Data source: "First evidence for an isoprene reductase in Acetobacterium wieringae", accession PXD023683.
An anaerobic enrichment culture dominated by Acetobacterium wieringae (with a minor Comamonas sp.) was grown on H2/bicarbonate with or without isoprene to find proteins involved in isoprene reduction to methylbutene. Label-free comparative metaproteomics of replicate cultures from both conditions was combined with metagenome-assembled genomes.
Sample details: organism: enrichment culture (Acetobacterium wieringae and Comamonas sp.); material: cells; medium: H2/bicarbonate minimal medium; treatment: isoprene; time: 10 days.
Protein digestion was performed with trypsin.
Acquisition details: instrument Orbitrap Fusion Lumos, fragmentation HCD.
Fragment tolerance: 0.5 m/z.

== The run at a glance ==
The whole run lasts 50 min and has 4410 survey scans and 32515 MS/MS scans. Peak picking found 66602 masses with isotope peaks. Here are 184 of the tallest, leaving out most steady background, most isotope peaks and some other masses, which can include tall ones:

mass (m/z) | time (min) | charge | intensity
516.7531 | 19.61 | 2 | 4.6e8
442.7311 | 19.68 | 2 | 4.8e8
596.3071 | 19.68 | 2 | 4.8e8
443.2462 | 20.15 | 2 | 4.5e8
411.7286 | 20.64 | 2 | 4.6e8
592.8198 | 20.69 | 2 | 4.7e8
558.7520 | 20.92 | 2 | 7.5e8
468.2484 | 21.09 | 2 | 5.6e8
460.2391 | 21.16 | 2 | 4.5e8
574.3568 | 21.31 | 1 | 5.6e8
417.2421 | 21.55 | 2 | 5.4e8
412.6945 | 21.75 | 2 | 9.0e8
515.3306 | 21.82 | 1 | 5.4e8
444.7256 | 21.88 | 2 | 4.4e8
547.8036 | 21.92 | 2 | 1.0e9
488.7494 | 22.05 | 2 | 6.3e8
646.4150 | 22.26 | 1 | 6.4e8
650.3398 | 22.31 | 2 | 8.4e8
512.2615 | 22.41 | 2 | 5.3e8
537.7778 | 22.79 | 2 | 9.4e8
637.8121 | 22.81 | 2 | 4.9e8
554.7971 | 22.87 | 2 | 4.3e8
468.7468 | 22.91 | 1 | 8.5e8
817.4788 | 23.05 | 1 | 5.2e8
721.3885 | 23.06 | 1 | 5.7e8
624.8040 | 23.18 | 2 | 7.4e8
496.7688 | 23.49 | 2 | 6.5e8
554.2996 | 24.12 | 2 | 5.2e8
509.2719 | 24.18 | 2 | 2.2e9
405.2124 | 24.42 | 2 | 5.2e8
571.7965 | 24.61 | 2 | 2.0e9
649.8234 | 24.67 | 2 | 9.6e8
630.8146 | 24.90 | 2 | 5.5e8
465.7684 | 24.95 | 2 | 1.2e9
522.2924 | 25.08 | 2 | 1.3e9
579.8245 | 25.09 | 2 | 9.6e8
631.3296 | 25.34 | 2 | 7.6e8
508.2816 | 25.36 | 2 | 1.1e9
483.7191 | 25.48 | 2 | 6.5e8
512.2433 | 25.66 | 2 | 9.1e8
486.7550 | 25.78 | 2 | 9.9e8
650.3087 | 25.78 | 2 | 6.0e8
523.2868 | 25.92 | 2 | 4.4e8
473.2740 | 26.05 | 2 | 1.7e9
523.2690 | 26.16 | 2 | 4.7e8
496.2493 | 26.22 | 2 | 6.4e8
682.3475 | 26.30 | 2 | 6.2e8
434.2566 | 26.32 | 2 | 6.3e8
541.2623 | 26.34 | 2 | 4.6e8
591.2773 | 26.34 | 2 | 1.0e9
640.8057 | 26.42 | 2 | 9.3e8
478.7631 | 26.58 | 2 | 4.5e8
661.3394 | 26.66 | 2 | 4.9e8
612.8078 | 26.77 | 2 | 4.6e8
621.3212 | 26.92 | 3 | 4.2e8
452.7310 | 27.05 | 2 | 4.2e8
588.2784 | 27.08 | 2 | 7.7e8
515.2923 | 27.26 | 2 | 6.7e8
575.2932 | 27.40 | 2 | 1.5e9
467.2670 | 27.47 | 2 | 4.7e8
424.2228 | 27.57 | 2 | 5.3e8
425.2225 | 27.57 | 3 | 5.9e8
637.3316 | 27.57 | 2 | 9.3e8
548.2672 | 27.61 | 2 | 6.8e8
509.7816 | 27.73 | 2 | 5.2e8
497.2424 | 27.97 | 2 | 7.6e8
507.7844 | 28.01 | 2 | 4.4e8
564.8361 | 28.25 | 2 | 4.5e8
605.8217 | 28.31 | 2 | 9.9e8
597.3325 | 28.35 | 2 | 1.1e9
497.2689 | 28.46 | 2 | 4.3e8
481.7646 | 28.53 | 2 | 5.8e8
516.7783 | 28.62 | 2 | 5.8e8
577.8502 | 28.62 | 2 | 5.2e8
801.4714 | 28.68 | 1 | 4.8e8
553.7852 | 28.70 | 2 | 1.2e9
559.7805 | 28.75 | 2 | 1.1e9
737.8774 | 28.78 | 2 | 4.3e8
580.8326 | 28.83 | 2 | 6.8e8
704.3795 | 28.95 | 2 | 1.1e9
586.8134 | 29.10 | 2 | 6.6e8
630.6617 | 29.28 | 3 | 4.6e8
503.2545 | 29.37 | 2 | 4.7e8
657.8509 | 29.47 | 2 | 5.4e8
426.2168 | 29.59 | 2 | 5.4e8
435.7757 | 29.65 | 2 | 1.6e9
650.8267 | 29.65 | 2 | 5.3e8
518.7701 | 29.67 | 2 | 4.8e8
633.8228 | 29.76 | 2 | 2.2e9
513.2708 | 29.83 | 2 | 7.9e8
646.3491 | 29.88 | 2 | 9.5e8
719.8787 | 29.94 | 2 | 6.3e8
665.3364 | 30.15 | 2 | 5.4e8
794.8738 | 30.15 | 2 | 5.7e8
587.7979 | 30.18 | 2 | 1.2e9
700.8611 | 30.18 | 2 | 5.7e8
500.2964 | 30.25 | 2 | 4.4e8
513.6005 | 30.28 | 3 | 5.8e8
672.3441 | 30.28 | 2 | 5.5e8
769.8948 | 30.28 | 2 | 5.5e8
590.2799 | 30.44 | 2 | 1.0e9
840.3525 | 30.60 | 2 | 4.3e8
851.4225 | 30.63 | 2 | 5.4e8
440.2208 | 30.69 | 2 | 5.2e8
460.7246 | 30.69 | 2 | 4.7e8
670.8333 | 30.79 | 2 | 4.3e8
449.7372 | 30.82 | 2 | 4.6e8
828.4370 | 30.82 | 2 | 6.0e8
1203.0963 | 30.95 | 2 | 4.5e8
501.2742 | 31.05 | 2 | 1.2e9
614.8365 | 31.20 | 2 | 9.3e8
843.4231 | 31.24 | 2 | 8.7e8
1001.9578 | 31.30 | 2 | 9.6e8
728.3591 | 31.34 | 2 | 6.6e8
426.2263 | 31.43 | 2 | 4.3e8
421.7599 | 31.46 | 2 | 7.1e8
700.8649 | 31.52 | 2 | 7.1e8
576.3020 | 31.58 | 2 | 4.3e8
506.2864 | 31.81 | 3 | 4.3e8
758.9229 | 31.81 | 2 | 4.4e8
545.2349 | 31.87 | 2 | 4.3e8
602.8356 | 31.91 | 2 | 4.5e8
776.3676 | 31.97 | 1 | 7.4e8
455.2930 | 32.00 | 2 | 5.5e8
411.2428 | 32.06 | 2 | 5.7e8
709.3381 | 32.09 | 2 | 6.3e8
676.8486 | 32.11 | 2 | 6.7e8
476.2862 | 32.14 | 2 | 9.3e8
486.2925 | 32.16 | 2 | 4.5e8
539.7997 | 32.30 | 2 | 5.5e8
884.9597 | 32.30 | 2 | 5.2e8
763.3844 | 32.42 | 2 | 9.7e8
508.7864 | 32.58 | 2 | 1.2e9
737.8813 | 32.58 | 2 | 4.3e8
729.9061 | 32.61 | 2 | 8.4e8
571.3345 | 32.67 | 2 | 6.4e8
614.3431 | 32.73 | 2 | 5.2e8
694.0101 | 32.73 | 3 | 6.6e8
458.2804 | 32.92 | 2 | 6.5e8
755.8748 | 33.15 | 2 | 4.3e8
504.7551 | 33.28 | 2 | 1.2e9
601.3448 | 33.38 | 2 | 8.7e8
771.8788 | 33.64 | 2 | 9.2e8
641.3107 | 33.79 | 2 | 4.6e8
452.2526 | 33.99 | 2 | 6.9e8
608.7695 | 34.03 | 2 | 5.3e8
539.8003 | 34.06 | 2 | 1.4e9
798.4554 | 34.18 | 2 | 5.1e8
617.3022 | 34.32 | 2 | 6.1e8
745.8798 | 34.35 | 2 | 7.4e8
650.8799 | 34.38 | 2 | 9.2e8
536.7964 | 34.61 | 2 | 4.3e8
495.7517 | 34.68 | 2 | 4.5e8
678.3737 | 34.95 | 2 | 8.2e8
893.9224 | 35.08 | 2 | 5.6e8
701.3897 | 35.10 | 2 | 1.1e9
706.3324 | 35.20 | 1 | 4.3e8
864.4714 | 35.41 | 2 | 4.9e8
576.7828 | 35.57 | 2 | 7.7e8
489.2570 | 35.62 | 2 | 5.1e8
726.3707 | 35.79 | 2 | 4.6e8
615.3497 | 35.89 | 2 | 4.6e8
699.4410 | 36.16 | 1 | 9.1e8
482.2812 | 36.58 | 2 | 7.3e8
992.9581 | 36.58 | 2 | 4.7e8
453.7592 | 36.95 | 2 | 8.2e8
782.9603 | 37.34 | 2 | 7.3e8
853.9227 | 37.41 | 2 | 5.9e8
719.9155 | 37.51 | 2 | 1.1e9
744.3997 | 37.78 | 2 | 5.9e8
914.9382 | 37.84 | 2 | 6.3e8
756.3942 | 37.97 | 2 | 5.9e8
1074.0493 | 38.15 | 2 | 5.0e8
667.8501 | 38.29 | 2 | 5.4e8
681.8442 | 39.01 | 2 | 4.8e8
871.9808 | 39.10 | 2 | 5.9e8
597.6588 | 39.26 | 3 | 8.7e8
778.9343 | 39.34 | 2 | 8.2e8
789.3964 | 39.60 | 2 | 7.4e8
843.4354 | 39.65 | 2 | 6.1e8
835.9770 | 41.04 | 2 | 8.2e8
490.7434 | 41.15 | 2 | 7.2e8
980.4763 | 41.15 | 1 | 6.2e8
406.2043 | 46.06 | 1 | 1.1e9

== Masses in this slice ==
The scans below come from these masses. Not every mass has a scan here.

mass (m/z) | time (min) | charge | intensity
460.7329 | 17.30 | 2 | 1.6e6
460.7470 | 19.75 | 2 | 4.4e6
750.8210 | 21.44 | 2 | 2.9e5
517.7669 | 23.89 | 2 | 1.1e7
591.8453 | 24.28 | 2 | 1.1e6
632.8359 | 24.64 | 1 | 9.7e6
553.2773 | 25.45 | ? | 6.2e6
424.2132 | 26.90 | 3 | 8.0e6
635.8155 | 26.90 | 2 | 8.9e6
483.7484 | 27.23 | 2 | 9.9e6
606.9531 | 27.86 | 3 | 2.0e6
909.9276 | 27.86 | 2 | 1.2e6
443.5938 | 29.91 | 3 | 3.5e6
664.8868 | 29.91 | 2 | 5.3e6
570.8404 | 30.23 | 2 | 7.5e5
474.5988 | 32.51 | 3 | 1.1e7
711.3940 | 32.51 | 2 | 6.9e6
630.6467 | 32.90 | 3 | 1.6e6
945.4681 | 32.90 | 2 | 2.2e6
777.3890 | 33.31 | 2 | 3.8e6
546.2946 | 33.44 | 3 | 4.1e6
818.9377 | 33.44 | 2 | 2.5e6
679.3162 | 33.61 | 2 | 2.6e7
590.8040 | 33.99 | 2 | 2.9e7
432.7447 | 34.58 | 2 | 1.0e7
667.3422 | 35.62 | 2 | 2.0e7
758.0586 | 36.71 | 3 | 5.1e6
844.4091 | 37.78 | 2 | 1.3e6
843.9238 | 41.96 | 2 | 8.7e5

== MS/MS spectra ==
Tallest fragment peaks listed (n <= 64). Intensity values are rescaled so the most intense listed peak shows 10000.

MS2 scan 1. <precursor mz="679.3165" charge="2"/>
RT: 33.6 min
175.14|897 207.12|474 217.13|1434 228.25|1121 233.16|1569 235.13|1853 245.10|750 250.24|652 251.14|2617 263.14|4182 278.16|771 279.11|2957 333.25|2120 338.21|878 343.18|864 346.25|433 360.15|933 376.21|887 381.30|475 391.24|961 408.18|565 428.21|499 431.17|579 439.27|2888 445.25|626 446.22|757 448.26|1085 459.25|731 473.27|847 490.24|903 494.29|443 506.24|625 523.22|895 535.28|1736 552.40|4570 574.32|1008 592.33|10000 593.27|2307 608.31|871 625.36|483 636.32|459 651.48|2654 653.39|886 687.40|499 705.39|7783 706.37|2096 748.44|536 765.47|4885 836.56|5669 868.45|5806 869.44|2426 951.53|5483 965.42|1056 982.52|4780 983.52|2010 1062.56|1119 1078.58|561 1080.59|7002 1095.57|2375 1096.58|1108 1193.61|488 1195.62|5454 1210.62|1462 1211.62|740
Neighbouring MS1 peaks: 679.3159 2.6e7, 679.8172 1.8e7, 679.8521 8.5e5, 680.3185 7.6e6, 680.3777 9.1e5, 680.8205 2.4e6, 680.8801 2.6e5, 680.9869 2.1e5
Annotated peaks:
* 333.25 = y3
* 448.26 = y4
* 535.28 = y5
* 592.33 = y6
* 705.39 = y7
* 868.45 = y8
* 982.52 = y9
* 1095.57 = y10
* 1210.62 = y11
* 263.14 = b2
* 376.21 = b3
* 490.24 = b4
* 653.39 = b5
* 431.17 = y4-NH3
* 574.32 = y6-H2O
* 687.40 = y7-H2O
* 965.42 = y9-NH3
* 1078.58 = y10-NH3
* 245.10 = b2-H2O
* 473.27 = b4-NH3
* 636.32 = b5-NH3
* 748.44 = b6-H2O
* 235.13 = a2
* 625.36 = a5
* 593.27 = y6 iso1
* 706.37 = y7 iso1
* 869.44 = y8 iso1
* 983.52 = y9 iso1
* 1096.58 = y10 iso1
Candidate sequences:
#1 FDLNYIGSDGEK	0.99

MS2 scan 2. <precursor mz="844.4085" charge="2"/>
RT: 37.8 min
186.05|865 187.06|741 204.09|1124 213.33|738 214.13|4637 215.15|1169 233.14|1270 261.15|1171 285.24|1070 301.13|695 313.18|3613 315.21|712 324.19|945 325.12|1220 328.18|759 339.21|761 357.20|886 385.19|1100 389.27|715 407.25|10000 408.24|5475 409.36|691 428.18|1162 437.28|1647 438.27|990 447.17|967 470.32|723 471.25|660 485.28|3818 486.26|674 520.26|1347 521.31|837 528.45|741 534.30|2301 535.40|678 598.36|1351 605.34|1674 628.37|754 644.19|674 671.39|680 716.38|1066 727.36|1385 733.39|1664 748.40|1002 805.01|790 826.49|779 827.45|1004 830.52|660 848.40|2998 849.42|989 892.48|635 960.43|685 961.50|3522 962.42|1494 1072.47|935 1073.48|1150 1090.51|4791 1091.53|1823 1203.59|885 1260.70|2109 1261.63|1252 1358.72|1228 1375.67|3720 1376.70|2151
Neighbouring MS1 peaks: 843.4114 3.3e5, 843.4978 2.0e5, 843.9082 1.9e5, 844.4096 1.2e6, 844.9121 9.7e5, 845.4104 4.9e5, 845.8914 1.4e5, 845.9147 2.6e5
Annotated peaks:
* 204.09 = y2
* 447.17 = y4
* 534.30 = y5
* 605.34 = y6
* 733.39 = y7
* 848.40 = y8
* 961.50 = y9
* 1090.51 = y10
* 1203.59 = y11
* 1260.70 = y12
* 1375.67 = y13
* 214.13 = b2
* 313.18 = b3
* 428.18 = b4
* 485.28 = b5
* 598.36 = b6
* 727.36 = b7
* 315.21 = y3-H2O
* 716.38 = y7-NH3
* 830.52 = y8-H2O
* 1072.47 = y10-H2O
* 1073.48 = y10-NH3
* 1358.72 = y13-NH3
* 285.24 = a3
* 186.05 = a2 or y2-H2O
* 486.26 = b5 iso1
* 535.40 = y5 iso1
* 849.42 = y8 iso1
* 962.42 = y9 iso1
* 1091.53 = y10 iso1
* 1261.63 = y12 iso1
* 1376.70 = y13 iso1
Candidate sequences:
#1 (carb)-GLVDGLELDQASNEGK	0.90

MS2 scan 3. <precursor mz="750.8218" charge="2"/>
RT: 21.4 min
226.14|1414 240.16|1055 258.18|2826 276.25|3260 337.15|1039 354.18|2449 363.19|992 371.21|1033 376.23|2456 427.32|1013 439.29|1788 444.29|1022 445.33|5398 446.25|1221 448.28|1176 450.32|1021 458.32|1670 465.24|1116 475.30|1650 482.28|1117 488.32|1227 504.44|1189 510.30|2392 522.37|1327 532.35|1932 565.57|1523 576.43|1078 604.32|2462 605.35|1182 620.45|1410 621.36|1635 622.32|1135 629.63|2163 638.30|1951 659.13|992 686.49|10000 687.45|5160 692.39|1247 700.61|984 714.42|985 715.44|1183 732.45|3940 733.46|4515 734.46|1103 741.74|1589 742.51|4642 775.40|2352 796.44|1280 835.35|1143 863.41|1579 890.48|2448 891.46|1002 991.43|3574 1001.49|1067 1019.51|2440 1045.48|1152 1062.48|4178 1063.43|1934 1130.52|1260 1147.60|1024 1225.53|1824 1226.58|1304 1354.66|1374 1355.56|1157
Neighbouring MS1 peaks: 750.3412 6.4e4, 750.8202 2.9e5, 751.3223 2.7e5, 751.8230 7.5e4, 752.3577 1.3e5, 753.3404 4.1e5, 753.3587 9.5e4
Annotated peaks:
* 276.25 = y2
* 439.29 = y3
* 510.30 = y4
* 775.40 = y6
* 890.48 = y7
* 1019.51 = y8
* 1147.60 = y9
* 226.14 = b2
* 354.18 = b3
* 482.28 = b4
* 863.41 = b7
* 991.43 = b8
* 1062.48 = b9
* 1225.53 = b10
* 1354.66 = b11
* 258.18 = y2-H2O
* 621.36 = y5-NH3
* 1001.49 = y8-H2O
* 1130.52 = y9-NH3
* 686.49 = y11-H2O++
* 337.15 = b3-NH3
* 465.24 = b4-NH3
* 1045.48 = b9-NH3
* 835.35 = a7
* 638.30 = y5 or y10++
* 741.74 = precursor-H2O++
* 891.46 = y7 iso1
* 1063.43 = b9 iso1
* 1226.58 = b10 iso1
* 1355.56 = b11 iso1
Candidate sequences:
#1 (pyro)-QNQQEDHQAYEK	0.99

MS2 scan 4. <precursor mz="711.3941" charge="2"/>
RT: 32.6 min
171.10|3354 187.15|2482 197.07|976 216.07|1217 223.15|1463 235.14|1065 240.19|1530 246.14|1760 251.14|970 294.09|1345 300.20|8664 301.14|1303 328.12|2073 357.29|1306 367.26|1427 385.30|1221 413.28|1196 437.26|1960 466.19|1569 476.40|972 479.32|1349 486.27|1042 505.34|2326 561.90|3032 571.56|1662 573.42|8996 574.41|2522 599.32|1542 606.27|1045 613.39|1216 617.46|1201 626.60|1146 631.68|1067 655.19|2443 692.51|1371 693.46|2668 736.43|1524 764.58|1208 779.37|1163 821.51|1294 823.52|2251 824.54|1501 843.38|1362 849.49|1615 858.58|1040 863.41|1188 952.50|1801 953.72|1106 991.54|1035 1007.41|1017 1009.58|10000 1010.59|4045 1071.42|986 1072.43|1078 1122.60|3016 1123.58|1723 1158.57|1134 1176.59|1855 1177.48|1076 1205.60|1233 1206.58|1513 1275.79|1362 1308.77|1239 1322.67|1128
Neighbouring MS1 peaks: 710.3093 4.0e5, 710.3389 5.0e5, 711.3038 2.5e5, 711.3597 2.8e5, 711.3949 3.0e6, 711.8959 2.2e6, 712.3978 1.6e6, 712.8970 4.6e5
Annotated peaks:
* 246.14 = y2
* 476.40 = y4
* 573.42 = y5
* 823.52 = y7
* 952.50 = y8
* 1009.58 = y9
* 505.34 = y9++
* 1122.60 = y10
* 561.90 = y10++
* 626.60 = y11++
* 1308.77 = y12
* 171.10 = b2
* 300.20 = b3
* 413.28 = b4
* 599.32 = b6
* 849.49 = b8
* 1176.59 = b11
* 1275.79 = b12
* 991.54 = y9-H2O
* 1158.57 = b11-H2O
* 385.30 = a4
* 821.51 = a8
* 574.41 = y5 iso1
* 824.54 = y7 iso1
* 1010.59 = y9 iso1
* 1123.58 = y10 iso1
* 1177.48 = b11 iso1
Candidate sequences:
#1 LGEIGEIHPMVVK	0.99

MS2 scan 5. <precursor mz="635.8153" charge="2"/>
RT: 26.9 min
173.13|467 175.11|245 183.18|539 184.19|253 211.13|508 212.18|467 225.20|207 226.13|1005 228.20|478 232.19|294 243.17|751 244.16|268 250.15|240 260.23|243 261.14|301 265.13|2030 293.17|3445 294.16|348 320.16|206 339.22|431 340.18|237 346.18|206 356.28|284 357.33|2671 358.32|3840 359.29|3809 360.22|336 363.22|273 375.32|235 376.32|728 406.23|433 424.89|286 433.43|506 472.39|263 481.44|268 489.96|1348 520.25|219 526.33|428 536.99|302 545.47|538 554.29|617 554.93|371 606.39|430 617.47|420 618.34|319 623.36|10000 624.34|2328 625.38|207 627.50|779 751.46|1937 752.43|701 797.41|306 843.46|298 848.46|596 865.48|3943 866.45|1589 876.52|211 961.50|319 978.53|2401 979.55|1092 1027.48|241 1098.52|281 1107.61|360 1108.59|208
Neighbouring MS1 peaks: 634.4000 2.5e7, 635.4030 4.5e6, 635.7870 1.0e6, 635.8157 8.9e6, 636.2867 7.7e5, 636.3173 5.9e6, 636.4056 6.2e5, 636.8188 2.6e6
Annotated peaks:
* 175.11 = y1
* 232.19 = y2
* 363.22 = y3
* 526.33 = y4
* 623.36 = y5
* 751.46 = y6
* 376.32 = y6++
* 865.48 = y7
* 978.53 = y8
* 489.96 = y8++
* 1107.61 = y9
* 554.29 = y9++
* 293.17 = b2
* 406.23 = b3
* 520.25 = b4
* 346.18 = y3-NH3
* 606.39 = y5-NH3
* 848.46 = y7-NH3
* 961.50 = y8-NH3
* 265.13 = a2
* 624.34 = y5 iso1
* 752.43 = y6 iso1
* 866.45 = y7 iso1
* 979.55 = y8 iso1
* 1108.59 = y9 iso1
Candidate sequences:
#1 YEINKPYMGR	0.99

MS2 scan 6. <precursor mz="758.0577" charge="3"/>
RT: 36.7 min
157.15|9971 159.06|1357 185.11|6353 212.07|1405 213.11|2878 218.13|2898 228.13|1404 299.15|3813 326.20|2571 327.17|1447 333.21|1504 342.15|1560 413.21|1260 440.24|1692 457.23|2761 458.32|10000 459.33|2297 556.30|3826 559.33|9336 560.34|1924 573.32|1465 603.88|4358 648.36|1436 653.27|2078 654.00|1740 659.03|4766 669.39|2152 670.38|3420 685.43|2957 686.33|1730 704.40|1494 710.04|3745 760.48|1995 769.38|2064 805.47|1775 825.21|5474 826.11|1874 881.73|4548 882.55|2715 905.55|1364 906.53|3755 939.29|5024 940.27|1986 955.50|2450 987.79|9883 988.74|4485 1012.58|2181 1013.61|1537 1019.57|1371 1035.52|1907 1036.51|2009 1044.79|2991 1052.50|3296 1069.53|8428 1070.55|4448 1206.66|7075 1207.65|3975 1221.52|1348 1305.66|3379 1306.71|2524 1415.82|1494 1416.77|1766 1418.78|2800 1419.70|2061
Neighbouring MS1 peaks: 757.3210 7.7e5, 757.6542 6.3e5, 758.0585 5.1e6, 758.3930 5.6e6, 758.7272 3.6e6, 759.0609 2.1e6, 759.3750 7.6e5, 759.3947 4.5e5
Annotated peaks:
* 218.13 = y2
* 333.21 = y3
* 559.33 = y5
* 955.50 = y9
* 1012.58 = y10
* 1069.53 = y11
* 1206.66 = y12
* 603.88 = y12++
* 1305.66 = y13
* 653.27 = y13++
* 1418.78 = y14
* 710.04 = y14++
* 825.21 = y16++
* 881.73 = y17++
* 939.29 = y18++
* 987.79 = y19++
* 659.03 = y19+++
* 1044.79 = y20++
* 185.11 = b2
* 299.15 = b3
* 1035.52 = y20-H2O++
* 157.15 = a2
* 560.34 = y5 iso1
* 1013.61 = y10 iso1
* 1070.55 = y11 iso1
* 1207.65 = y12 iso1
* 1306.71 = y13 iso1
* 1419.70 = y14 iso1
Candidate sequences:
#1 AINPDIMVIVHGGPVAEPEDAK	0.99

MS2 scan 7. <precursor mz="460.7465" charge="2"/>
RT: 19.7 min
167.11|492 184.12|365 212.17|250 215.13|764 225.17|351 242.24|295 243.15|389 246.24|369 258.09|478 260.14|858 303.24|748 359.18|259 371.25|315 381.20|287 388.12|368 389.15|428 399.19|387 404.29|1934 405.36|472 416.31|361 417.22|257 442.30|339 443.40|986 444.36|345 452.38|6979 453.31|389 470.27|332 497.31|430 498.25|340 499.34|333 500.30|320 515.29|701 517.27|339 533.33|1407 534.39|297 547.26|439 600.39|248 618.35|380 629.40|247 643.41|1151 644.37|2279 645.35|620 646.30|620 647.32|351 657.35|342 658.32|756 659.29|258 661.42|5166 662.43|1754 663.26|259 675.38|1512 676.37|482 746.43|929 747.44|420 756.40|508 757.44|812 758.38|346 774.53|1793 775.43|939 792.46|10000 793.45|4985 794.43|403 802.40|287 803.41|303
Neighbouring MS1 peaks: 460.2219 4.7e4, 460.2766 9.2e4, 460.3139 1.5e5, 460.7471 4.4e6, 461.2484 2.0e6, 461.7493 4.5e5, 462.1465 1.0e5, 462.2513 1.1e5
Annotated peaks:
* 246.24 = y2
* 303.24 = y3
* 404.29 = y4
* 533.33 = y5
* 661.42 = y6
* 792.46 = y7
* 260.14 = b2
* 517.27 = b4
* 618.35 = b5
* 675.38 = b6
* 774.53 = b7
* 515.29 = y5-H2O
* 643.41 = y6-H2O
* 644.37 = y6-NH3
* 242.24 = b2-H2O
* 243.15 = b2-NH3
* 371.25 = b3-NH3
* 600.39 = b5-H2O
* 657.35 = b6-H2O
* 658.32 = b6-NH3
* 756.40 = b7-H2O
* 757.44 = b7-NH3
* 746.43 = a7
* 405.36 = y4 iso1
* 534.39 = y5 iso1
* 645.35 = y6-NH3 iso1
* 659.29 = b6-NH3 iso1
* 662.43 = y6 iso1
* 676.37 = b6 iso1
* 758.38 = b7-NH3 iso1
* 793.45 = y7 iso1
Candidate sequences:
#1 KMQETGVK	0.99

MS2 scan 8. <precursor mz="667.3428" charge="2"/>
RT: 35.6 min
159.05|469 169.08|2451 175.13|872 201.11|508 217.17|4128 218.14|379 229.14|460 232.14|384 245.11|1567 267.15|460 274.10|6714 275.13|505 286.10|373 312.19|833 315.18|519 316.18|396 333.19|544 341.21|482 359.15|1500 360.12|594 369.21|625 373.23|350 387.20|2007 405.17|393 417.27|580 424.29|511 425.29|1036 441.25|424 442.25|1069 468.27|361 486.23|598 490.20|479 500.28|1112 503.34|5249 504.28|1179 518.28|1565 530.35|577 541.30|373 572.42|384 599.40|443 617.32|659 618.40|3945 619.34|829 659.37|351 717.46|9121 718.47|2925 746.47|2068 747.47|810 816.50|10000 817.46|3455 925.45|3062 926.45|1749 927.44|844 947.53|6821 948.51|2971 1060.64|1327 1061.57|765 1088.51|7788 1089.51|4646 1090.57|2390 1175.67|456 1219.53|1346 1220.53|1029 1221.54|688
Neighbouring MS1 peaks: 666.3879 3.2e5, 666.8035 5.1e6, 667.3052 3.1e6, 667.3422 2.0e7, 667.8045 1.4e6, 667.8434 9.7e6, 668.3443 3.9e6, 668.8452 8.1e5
Annotated peaks:
* 175.13 = y1
* 232.14 = y2
* 333.19 = y3
* 503.34 = y5
* 618.40 = y6
* 717.46 = y7
* 816.50 = y8
* 947.53 = y9
* 1060.64 = y10
* 1175.67 = y11
* 159.05 = b2
* 274.10 = b3
* 387.20 = b4
* 518.28 = b5
* 617.32 = b6
* 315.18 = y3-H2O
* 486.23 = y5-NH3
* 369.21 = b4-H2O
* 500.28 = b5-H2O
* 599.40 = b6-H2O
* 490.20 = a5
* 359.15 = a4 or y7++
* 504.28 = y5 iso1
* 619.34 = y6 iso1
* 718.47 = y7 iso1
* 817.46 = y8 iso1
* 948.51 = y9 iso1
* 1061.57 = y10 iso1
Candidate sequences:
#1 TGDLMVVDGLTGR	0.99

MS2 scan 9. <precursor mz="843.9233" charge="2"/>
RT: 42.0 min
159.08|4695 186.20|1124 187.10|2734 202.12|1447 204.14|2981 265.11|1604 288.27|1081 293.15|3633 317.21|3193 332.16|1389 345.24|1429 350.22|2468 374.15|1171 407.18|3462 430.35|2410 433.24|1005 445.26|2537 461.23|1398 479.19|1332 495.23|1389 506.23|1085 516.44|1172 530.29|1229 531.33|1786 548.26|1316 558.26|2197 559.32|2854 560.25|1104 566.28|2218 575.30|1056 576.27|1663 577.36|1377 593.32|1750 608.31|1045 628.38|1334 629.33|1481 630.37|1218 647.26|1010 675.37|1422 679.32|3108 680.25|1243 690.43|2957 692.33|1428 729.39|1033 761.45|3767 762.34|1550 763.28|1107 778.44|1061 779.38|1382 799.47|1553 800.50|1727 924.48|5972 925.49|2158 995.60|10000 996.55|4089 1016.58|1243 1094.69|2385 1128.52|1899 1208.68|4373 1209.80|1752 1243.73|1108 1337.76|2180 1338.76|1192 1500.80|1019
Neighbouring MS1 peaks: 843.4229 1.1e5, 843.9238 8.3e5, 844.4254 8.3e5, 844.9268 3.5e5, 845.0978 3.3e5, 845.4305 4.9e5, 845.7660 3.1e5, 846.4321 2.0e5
Annotated peaks:
* 204.14 = y2
* 317.21 = y3
* 430.35 = y4
* 559.32 = y5
* 690.43 = y6
* 761.45 = y7
* 924.48 = y8
* 995.60 = y9
* 1094.69 = y10
* 1208.68 = y11
* 1337.76 = y12
* 1500.80 = y13
* 800.50 = y14++
* 187.10 = b2
* 350.22 = b3
* 479.19 = b4
* 593.32 = b5
* 692.33 = b6
* 1128.52 = b10
* 186.20 = y2-H2O
* 332.16 = b3-H2O
* 461.23 = b4-H2O
* 575.30 = b5-H2O
* 576.27 = b5-NH3
* 675.37 = b6-NH3
* 159.08 = a2
* 560.25 = y5 iso1
* 762.34 = y7 iso1
* 925.49 = y8 iso1
* 996.55 = y9 iso1
* 1209.80 = y11 iso1
* 1338.76 = y12 iso1
Candidate sequences:
#1 SVYENVAYAMEIIGK	0.99

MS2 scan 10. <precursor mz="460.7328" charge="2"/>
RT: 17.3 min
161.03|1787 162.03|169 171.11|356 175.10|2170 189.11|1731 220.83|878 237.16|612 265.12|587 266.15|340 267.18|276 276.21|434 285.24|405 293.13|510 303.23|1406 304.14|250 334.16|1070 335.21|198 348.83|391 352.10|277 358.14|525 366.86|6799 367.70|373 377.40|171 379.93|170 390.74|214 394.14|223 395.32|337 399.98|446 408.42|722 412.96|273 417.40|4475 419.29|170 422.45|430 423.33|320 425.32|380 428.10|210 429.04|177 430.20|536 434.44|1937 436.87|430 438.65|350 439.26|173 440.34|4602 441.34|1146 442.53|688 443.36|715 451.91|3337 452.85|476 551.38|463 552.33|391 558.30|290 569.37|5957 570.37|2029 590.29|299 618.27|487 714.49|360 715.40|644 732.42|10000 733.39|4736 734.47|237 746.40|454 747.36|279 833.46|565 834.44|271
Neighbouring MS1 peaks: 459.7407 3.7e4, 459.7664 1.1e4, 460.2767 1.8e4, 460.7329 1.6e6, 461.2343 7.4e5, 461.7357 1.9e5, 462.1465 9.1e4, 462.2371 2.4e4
Annotated peaks:
* 175.10 = y1
* 303.23 = y2
* 440.34 = y3
* 569.37 = y4
* 732.42 = y5
* 366.86 = y5++
* 833.46 = y6
* 417.40 = y6++
* 189.11 = b2
* 352.10 = b3
* 618.27 = b5
* 746.40 = b6
* 551.38 = y4-H2O
* 714.49 = y5-H2O
* 715.40 = y5-NH3
* 171.11 = b2-H2O
* 334.16 = b3-H2O
* 161.03 = a2
* 590.29 = a5
* 451.91 = precursor-H2O++
* 441.34 = y3 iso1
* 570.37 = y4 iso1
* 733.39 = y5 iso1
* 747.36 = b6 iso1
* 834.44 = y6 iso1
Candidate sequences:
#1 STYEHKR	0.99

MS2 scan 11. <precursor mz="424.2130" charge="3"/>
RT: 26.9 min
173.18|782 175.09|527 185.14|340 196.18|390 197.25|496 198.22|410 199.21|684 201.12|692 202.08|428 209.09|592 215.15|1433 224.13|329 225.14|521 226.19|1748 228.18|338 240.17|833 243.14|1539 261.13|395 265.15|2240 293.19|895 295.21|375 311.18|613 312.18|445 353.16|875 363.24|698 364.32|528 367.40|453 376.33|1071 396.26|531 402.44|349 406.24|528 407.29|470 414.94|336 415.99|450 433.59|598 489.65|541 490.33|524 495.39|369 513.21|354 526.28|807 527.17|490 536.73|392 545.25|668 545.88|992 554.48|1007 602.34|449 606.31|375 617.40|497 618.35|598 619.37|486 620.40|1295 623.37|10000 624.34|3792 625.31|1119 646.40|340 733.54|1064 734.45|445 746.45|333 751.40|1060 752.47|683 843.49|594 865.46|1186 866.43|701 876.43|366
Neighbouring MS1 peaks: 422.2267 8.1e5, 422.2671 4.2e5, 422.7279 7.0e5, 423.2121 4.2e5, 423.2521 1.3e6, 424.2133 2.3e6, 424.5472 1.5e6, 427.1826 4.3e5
The same neutral mass as scan 5, at another charge and at about the same time. The peaks in common include that scan's y1, y3, y4, y5, y6, y6++, y7 and y9++.
Annotated peaks:
* 175.09 = y1
* 363.24 = y3
* 526.28 = y4
* 623.37 = y5
* 751.40 = y6
* 376.33 = y6++
* 865.46 = y7
* 554.48 = y9++
* 293.19 = b2
* 406.24 = b3
* 215.15 = y2-NH3
* 265.15 = a2
* 620.40 = a5
* 624.34 = y5 iso1
* 866.43 = y7 iso1
Candidate sequences:
#1 YEINKPYMGR	0.99

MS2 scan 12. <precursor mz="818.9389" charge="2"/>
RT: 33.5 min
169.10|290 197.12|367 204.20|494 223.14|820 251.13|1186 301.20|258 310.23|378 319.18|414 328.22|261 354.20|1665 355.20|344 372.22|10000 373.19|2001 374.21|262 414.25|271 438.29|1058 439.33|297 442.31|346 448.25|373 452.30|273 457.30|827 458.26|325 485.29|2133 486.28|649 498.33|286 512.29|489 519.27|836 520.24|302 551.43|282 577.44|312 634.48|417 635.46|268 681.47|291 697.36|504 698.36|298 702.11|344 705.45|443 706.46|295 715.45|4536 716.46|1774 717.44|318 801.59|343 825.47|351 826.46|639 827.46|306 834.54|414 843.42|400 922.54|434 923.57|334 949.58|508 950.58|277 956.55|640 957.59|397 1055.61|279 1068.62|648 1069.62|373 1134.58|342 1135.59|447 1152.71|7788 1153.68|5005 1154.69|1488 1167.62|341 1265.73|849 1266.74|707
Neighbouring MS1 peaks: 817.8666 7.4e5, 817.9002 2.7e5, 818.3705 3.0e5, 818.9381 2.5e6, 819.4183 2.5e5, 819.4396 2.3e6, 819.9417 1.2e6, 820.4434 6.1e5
Annotated peaks:
* 204.20 = y2
* 319.18 = y3
* 448.25 = y4
* 519.27 = y5
* 715.45 = y7
* 843.42 = y8
* 956.55 = y9
* 1055.61 = y10
* 1152.71 = y11
* 1265.73 = y12
* 702.11 = y13++
* 372.22 = b3
* 485.29 = b4
* 681.47 = b6
* 922.54 = b8
* 301.20 = y3-H2O
* 697.36 = y7-H2O
* 825.47 = y8-H2O
* 826.46 = y8-NH3
* 1134.58 = y11-H2O
* 1135.59 = y11-NH3
* 354.20 = b3-H2O
* 457.30 = a4
* 373.19 = b3 iso1
* 486.28 = b4 iso1
* 520.24 = y5 iso1
* 716.46 = y7 iso1
* 827.46 = y8-NH3 iso1
* 957.59 = y9 iso1
* 1153.68 = y11 iso1
* 1266.74 = y12 iso1
Candidate sequences:
#1 AYHLPVLQPVAEDGK	0.99

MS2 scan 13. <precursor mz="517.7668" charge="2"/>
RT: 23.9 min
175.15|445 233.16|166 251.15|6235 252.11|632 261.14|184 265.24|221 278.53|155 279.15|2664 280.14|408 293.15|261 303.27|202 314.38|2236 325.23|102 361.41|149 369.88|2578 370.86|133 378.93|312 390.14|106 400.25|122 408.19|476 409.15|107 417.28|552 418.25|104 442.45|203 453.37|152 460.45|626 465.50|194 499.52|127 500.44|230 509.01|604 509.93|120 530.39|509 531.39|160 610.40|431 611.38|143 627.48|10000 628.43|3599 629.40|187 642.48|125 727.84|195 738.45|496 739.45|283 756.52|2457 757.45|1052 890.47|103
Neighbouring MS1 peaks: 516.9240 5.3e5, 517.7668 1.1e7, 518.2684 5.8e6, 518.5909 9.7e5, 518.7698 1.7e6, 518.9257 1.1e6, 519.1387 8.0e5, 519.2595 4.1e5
Annotated peaks:
* 175.15 = y1
* 303.27 = y2
* 417.28 = y3
* 530.39 = y4
* 627.48 = y5
* 314.38 = y5++
* 756.52 = y6
* 378.93 = y6++
* 460.45 = y7++
* 279.15 = b2
* 408.19 = b3
* 610.40 = y5-NH3
* 738.45 = y6-H2O
* 369.88 = y6-H2O++
* 251.15 = a2
* 509.01 = precursor-H2O++
* 409.15 = b3 iso1
* 418.25 = y3 iso1
* 531.39 = y4 iso1
* 611.38 = y5-NH3 iso1
* 628.43 = y5 iso1
* 757.45 = y6 iso1
Candidate sequences:
#1 DYEPLNKR	0.99

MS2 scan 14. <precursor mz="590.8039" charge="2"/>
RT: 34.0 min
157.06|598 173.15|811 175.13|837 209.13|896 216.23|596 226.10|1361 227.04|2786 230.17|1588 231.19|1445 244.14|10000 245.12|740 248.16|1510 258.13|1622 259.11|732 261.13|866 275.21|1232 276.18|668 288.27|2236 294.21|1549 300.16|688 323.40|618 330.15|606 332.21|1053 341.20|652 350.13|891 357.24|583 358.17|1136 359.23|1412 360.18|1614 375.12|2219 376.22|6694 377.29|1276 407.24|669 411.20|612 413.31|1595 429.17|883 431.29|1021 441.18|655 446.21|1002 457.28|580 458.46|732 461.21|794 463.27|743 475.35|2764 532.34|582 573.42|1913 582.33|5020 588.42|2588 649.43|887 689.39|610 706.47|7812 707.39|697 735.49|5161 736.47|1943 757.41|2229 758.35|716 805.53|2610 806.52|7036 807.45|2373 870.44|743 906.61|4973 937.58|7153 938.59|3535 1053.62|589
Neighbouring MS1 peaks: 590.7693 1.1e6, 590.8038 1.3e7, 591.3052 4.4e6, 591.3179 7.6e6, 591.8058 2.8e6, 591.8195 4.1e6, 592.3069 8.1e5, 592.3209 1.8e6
Annotated peaks:
* 275.21 = y2
* 376.22 = y3
* 475.35 = y4
* 588.42 = y5
* 735.49 = y6
* 806.52 = y7
* 937.58 = y8
* 244.14 = b2
* 375.12 = b3
* 446.21 = b4
* 706.47 = b6
* 805.53 = b7
* 906.61 = b8
* 258.13 = y2-NH3
* 457.28 = y4-H2O
* 226.10 = b2-H2O
* 227.04 = b2-NH3
* 357.24 = b3-H2O
* 358.17 = b3-NH3
* 429.17 = b4-NH3
* 689.39 = b6-NH3
* 216.23 = a2
* 359.23 = y3-NH3 or y6-H2O++
* 377.29 = y3 iso1
* 707.39 = b6 iso1
* 736.47 = y6 iso1
* 807.45 = y7 iso1
* 938.59 = y8 iso1
Candidate sequences:
#1 DQMAFLVTQK	0.99

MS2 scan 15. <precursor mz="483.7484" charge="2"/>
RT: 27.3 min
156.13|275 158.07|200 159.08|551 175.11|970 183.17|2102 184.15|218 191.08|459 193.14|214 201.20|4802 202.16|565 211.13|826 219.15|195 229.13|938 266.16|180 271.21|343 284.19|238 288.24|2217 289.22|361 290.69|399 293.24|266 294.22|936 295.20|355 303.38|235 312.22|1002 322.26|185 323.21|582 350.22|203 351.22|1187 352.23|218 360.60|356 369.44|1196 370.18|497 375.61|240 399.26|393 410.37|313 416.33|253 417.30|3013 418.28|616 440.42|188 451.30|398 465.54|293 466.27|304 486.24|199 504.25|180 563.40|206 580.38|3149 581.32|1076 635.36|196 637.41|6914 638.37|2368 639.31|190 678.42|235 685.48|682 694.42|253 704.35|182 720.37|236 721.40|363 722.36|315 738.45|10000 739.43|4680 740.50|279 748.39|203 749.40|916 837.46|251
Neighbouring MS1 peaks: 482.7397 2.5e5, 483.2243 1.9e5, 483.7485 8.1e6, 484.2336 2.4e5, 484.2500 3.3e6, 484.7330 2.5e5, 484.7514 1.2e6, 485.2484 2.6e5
Annotated peaks:
* 175.11 = y1
* 288.24 = y2
* 417.30 = y3
* 580.38 = y4
* 290.69 = y4++
* 637.41 = y5
* 738.45 = y6
* 837.46 = y7
* 229.13 = b2
* 271.21 = y2-NH3
* 399.26 = y3-H2O
* 563.40 = y4-NH3
* 720.37 = y6-H2O
* 721.40 = y6-NH3
* 211.13 = b2-H2O
* 312.22 = b3-H2O
* 201.20 = a2
* 418.28 = y3 iso1
* 581.32 = y4 iso1
* 638.37 = y5 iso1
* 739.43 = y6 iso1
Candidate sequences:
#1 EVTGYEIR	0.99

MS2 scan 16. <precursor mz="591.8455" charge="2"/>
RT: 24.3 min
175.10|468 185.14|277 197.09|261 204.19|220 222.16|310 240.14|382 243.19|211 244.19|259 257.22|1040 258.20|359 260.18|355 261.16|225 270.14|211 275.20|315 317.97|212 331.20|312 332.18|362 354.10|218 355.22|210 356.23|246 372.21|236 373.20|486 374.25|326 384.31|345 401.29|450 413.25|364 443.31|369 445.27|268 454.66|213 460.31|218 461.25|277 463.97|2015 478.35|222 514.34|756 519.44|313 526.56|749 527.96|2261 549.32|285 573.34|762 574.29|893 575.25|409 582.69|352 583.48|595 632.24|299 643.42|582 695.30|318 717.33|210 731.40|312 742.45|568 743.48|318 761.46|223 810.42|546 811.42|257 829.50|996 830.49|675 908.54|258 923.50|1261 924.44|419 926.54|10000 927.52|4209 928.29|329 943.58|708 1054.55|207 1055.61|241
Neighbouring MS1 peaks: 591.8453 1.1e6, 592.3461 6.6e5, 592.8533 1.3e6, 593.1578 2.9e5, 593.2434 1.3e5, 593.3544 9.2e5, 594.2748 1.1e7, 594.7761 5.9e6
Annotated peaks:
* 175.10 = y1
* 401.29 = y3
* 514.34 = y4
* 643.42 = y5
* 742.45 = y6
* 829.50 = y7
* 926.54 = y8
* 463.97 = y8++
* 1054.55 = y9
* 527.96 = y9++
* 257.22 = b2
* 384.31 = y3-NH3
* 908.54 = y8-H2O
* 240.14 = b2-NH3
* 413.25 = a4
* 743.48 = y6 iso1
* 830.49 = y7 iso1
* 927.52 = y8 iso1
Candidate sequences:
#1 KKPSVEIPER	0.99

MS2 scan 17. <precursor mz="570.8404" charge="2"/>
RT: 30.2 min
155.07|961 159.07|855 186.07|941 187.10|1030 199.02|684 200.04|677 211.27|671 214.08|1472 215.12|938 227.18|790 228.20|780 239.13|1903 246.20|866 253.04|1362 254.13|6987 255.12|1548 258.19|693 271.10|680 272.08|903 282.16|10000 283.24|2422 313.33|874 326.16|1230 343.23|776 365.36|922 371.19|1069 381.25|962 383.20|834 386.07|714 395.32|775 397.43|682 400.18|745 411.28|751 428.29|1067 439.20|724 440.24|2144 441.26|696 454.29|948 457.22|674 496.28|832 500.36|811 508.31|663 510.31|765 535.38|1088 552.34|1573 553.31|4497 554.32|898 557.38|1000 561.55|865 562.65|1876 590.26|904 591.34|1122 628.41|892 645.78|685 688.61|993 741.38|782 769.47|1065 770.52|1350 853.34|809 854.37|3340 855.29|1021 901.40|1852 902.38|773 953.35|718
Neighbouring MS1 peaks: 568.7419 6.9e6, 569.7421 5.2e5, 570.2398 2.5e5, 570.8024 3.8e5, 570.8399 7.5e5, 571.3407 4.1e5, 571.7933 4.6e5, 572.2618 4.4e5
Annotated peaks:
* 246.20 = y2
* 343.23 = y3
* 557.38 = y5
* 628.41 = y6
* 741.38 = y7
* 371.19 = y7++
* 854.37 = y8
* 400.18 = b4
* 326.16 = y3-NH3
* 440.24 = y4-H2O
* 383.20 = b4-NH3
* 496.28 = b5-NH3
* 855.29 = y8 iso1
Candidate sequences:
#1 KTGLIAVDPAR	0.80

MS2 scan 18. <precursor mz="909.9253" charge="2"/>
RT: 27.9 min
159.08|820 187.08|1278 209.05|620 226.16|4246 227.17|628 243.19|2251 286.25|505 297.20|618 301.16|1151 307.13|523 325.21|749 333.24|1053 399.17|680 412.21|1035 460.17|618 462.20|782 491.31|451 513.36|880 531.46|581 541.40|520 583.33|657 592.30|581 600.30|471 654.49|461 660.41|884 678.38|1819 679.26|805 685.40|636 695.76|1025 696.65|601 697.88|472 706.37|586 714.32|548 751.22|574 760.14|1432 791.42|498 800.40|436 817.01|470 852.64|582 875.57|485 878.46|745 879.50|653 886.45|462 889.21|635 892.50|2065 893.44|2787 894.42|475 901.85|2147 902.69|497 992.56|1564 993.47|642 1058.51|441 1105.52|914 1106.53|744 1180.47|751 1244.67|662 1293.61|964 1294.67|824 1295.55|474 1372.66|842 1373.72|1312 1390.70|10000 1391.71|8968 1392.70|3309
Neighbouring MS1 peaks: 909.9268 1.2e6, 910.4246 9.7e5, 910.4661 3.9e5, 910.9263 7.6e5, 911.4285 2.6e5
Annotated peaks:
* 333.24 = y3
* 462.20 = y4
* 678.38 = y6
* 791.42 = y7
* 878.46 = y8
* 992.56 = y9
* 1105.52 = y10
* 1293.61 = y12
* 1390.70 = y13
* 695.76 = y13++
* 760.14 = y14++
* 817.01 = y15++
* 852.64 = y16++
* 187.08 = b2
* 301.16 = b3
* 583.33 = b6
* 714.32 = b7
* 660.41 = y6-H2O
* 1372.66 = y13-H2O
* 1373.72 = y13-NH3
* 412.21 = b4-NH3
* 159.08 = a2
* 679.26 = y6 iso1
* 993.47 = y9 iso1
* 1106.53 = y10 iso1
* 1294.67 = y12 iso1
* 1391.71 = y13 iso1
Candidate sequences:
#1 DANKPGMINSISEEGEK	0.90

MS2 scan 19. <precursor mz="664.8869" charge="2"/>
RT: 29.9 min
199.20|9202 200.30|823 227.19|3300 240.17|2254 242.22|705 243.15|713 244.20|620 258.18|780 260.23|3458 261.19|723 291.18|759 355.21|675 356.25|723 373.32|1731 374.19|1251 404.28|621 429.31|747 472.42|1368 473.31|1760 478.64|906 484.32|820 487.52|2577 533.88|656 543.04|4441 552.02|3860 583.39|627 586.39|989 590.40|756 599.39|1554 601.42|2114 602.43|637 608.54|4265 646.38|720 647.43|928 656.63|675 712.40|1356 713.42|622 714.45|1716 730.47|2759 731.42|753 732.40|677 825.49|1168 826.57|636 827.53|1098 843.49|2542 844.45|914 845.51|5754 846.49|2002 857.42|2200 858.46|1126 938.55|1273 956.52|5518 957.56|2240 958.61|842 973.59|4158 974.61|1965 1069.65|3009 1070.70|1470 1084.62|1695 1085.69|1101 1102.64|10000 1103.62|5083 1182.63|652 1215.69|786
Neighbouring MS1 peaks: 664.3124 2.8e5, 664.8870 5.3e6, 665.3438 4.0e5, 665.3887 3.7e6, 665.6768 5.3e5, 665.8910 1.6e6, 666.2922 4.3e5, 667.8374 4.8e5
Annotated peaks:
* 260.23 = y2
* 373.32 = y3
* 472.42 = y4
* 601.42 = y5
* 730.47 = y6
* 845.51 = y7
* 973.59 = y8
* 487.52 = y8++
* 1102.64 = y9
* 552.02 = y9++
* 1215.69 = y10
* 608.54 = y10++
* 227.19 = b2
* 484.32 = b4
* 599.39 = b5
* 857.42 = b7
* 429.31 = b7++
* 956.52 = b8
* 1069.65 = b9
* 1182.63 = b10
* 242.22 = y2-H2O
* 243.15 = y2-NH3
* 355.21 = y3-H2O
* 583.39 = y5-H2O
* 712.40 = y6-H2O
* 827.53 = y7-H2O
* 1084.62 = y9-H2O
* 938.55 = b8-H2O
* 199.20 = a2
* 602.43 = y5 iso1
* 731.42 = y6 iso1
* 846.49 = y7 iso1
* 858.46 = b7 iso1
* 957.56 = b8 iso1
* 974.61 = y8 iso1
* 1070.70 = b9 iso1
* 1085.69 = y9-H2O iso1
* 1103.62 = y9 iso1
Candidate sequences:
#1 LIEKDEEVLLK	0.99

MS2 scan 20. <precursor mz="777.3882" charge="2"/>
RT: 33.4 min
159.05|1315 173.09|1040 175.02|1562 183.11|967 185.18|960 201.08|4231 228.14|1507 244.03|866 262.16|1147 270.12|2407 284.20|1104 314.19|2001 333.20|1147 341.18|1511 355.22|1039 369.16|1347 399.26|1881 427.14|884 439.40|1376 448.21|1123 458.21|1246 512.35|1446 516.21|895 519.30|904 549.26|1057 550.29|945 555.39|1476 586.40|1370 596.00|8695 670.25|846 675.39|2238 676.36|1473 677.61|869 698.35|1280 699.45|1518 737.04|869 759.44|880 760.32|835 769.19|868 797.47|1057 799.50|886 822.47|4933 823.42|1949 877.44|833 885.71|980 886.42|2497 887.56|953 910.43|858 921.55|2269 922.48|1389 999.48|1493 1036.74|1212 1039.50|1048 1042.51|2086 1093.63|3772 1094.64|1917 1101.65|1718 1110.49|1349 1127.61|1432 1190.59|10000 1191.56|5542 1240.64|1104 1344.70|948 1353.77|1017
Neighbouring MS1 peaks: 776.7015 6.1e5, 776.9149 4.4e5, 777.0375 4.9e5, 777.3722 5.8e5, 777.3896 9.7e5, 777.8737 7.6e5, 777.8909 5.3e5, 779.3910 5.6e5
Annotated peaks:
* 333.20 = y3
* 448.21 = y4
* 549.26 = y5
* 799.50 = y7
* 886.42 = y8
* 999.48 = y9
* 1127.61 = y10
* 1240.64 = y11
* 1353.77 = y12
* 201.08 = b2
* 314.19 = b3
* 427.14 = b4
* 555.39 = b5
* 1110.49 = y10-NH3
* 183.11 = b2-H2O
* 173.09 = a2
* 399.26 = a4
* 887.56 = y8 iso1
Candidate sequences:
#1 AEIIQLSSYTN(deam)GEK	0.98

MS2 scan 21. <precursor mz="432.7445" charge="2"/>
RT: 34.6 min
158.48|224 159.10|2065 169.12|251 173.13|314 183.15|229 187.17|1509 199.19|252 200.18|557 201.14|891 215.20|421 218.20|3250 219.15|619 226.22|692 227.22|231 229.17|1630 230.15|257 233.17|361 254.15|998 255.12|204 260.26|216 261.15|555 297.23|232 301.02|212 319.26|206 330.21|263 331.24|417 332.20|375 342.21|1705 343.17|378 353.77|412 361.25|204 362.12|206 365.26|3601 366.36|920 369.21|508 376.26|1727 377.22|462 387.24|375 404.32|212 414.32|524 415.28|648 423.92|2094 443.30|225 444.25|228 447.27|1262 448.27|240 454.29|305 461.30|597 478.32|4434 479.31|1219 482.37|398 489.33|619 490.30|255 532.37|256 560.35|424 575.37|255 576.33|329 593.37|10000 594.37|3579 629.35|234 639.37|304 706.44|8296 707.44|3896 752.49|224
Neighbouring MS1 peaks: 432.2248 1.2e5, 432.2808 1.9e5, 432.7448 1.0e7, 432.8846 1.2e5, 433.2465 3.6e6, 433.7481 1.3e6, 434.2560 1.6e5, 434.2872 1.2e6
Annotated peaks:
* 218.20 = y2
* 365.26 = y3
* 478.32 = y4
* 593.37 = y5
* 706.44 = y6
* 159.10 = b2
* 387.24 = b4
* 200.18 = y2-H2O
* 201.14 = y2-NH3
* 461.30 = y4-NH3
* 575.37 = y5-H2O
* 576.33 = y5-NH3
* 254.15 = b3-H2O
* 369.21 = b4-H2O
* 482.37 = b5-H2O
* 629.35 = b6-H2O
* 423.92 = precursor-H2O++
* 366.36 = y3 iso1
* 479.31 = y4 iso1
* 594.37 = y5 iso1
* 707.44 = y6 iso1
Candidate sequences:
#1 GTLDLFAK	0.99

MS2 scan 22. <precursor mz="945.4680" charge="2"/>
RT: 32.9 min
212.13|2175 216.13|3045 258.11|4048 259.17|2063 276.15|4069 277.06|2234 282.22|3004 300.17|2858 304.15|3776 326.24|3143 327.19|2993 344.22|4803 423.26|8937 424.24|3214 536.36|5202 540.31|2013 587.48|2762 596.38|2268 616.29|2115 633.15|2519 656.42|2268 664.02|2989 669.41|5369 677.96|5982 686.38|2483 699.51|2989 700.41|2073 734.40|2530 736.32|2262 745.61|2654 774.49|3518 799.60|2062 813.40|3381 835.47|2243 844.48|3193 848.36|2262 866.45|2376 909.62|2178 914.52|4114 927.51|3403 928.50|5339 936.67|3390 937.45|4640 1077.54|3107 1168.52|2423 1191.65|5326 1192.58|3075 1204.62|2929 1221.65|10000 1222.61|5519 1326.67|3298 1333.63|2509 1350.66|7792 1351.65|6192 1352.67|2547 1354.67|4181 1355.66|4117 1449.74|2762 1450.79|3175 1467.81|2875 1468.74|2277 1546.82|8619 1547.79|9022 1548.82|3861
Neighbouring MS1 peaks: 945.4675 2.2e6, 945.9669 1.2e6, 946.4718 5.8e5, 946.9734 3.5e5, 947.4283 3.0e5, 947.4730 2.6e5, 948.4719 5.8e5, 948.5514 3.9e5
Annotated peaks:
* 276.15 = y2
* 423.26 = y3
* 536.36 = y4
* 699.51 = y5
* 914.52 = y7
* 1077.54 = y8
* 1221.65 = y10
* 1350.66 = y11
* 1449.74 = y12
* 1546.82 = y13
* 344.22 = b3
* 540.31 = b5
* 669.41 = b6
* 1191.65 = b11
* 596.38 = b11++
* 1354.67 = b12
* 677.96 = b12++
* 1467.81 = b13
* 734.40 = b13++
* 1204.62 = y10-NH3
* 1333.63 = y11-NH3
* 212.13 = b2-H2O
* 326.24 = b3-H2O
* 813.40 = y6 or b8
* 936.67 = precursor-H2O++
* 937.45 = precursor-NH3++
* 424.24 = y3 iso1
* 1192.58 = b11 iso1
* 1222.61 = y10 iso1
* 1351.65 = y11 iso1
* 1355.66 = b12 iso1
* 1468.74 = b13 iso1
* 1547.79 = y13 iso1
Candidate sequences:
#1 KTNPVEGSYTNYLFEK	0.99

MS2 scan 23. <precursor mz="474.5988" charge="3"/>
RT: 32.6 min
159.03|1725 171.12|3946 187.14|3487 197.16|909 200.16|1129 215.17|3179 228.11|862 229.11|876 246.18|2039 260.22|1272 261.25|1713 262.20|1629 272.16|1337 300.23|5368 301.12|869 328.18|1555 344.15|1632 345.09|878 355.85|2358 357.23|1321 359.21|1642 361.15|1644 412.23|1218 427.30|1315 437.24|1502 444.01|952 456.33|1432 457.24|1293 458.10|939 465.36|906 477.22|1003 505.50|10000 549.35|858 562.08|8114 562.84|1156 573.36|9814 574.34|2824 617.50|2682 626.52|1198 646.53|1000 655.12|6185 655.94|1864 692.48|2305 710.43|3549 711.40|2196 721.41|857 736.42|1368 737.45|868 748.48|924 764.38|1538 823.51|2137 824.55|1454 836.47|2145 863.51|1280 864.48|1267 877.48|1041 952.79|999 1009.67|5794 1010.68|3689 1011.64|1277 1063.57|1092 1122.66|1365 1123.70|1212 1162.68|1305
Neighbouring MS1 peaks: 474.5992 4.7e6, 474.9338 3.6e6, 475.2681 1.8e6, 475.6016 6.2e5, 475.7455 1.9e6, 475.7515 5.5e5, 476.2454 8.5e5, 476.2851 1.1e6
Same neutral mass as scan 4, in a different charge state and at about the same time. The peaks in common include scan 4's y2, y5, y7, y9, y9++, y10, y10++ and y11++.
Annotated peaks:
* 246.18 = y2
* 573.36 = y5
* 710.43 = y6
* 355.85 = y6++
* 823.51 = y7
* 412.23 = y7++
* 1009.67 = y9
* 505.50 = y9++
* 1122.66 = y10
* 562.08 = y10++
* 626.52 = y11++
* 655.12 = y12++
* 437.24 = y12+++
* 171.12 = b2
* 272.16 = a3
* 300.23 = b6++ or b3
* 574.34 = y5 iso1
* 824.55 = y7 iso1
* 1010.68 = y9 iso1
* 1123.70 = y10 iso1
Candidate sequences:
#1 LGEIGEIHPMVVK	0.99

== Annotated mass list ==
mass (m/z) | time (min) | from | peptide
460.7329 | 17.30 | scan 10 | STYEHKR
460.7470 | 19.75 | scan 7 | KMQETGVK
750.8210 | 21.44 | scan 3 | (pyro)-QNQQEDHQAYEK
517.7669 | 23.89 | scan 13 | DYEPLNKR
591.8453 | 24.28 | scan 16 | KKPSVEIPER
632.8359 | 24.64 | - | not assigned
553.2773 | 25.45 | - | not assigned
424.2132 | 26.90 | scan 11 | YEINKPYMGR
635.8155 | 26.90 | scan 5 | YEINKPYMGR
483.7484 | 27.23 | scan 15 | EVTGYEIR
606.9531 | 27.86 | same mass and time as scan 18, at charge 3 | DANKPGMINSISEEGEK
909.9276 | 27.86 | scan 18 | DANKPGMINSISEEGEK
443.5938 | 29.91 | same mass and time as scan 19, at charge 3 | LIEKDEEVLLK
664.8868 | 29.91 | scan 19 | LIEKDEEVLLK
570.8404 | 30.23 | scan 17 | KTGLIAVDPAR (uncertain)
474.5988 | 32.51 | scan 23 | LGEIGEIHPMVVK
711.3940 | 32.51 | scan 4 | LGEIGEIHPMVVK
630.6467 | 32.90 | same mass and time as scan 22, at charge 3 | KTNPVEGSYTNYLFEK
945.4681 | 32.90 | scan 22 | KTNPVEGSYTNYLFEK
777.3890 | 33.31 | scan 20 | AEIIQLSSYTN(deam)GEK
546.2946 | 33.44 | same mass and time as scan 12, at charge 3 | AYHLPVLQPVAEDGK
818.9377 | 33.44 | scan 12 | AYHLPVLQPVAEDGK
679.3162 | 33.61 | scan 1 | FDLNYIGSDGEK
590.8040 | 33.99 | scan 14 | DQMAFLVTQK
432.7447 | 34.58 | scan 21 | GTLDLFAK
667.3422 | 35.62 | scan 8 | TGDLMVVDGLTGR
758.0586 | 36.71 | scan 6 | AINPDIMVIVHGGPVAEPEDAK
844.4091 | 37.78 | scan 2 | (carb)-GLVDGLELDQASNEGK
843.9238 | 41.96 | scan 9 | SVYENVAYAMEIIGK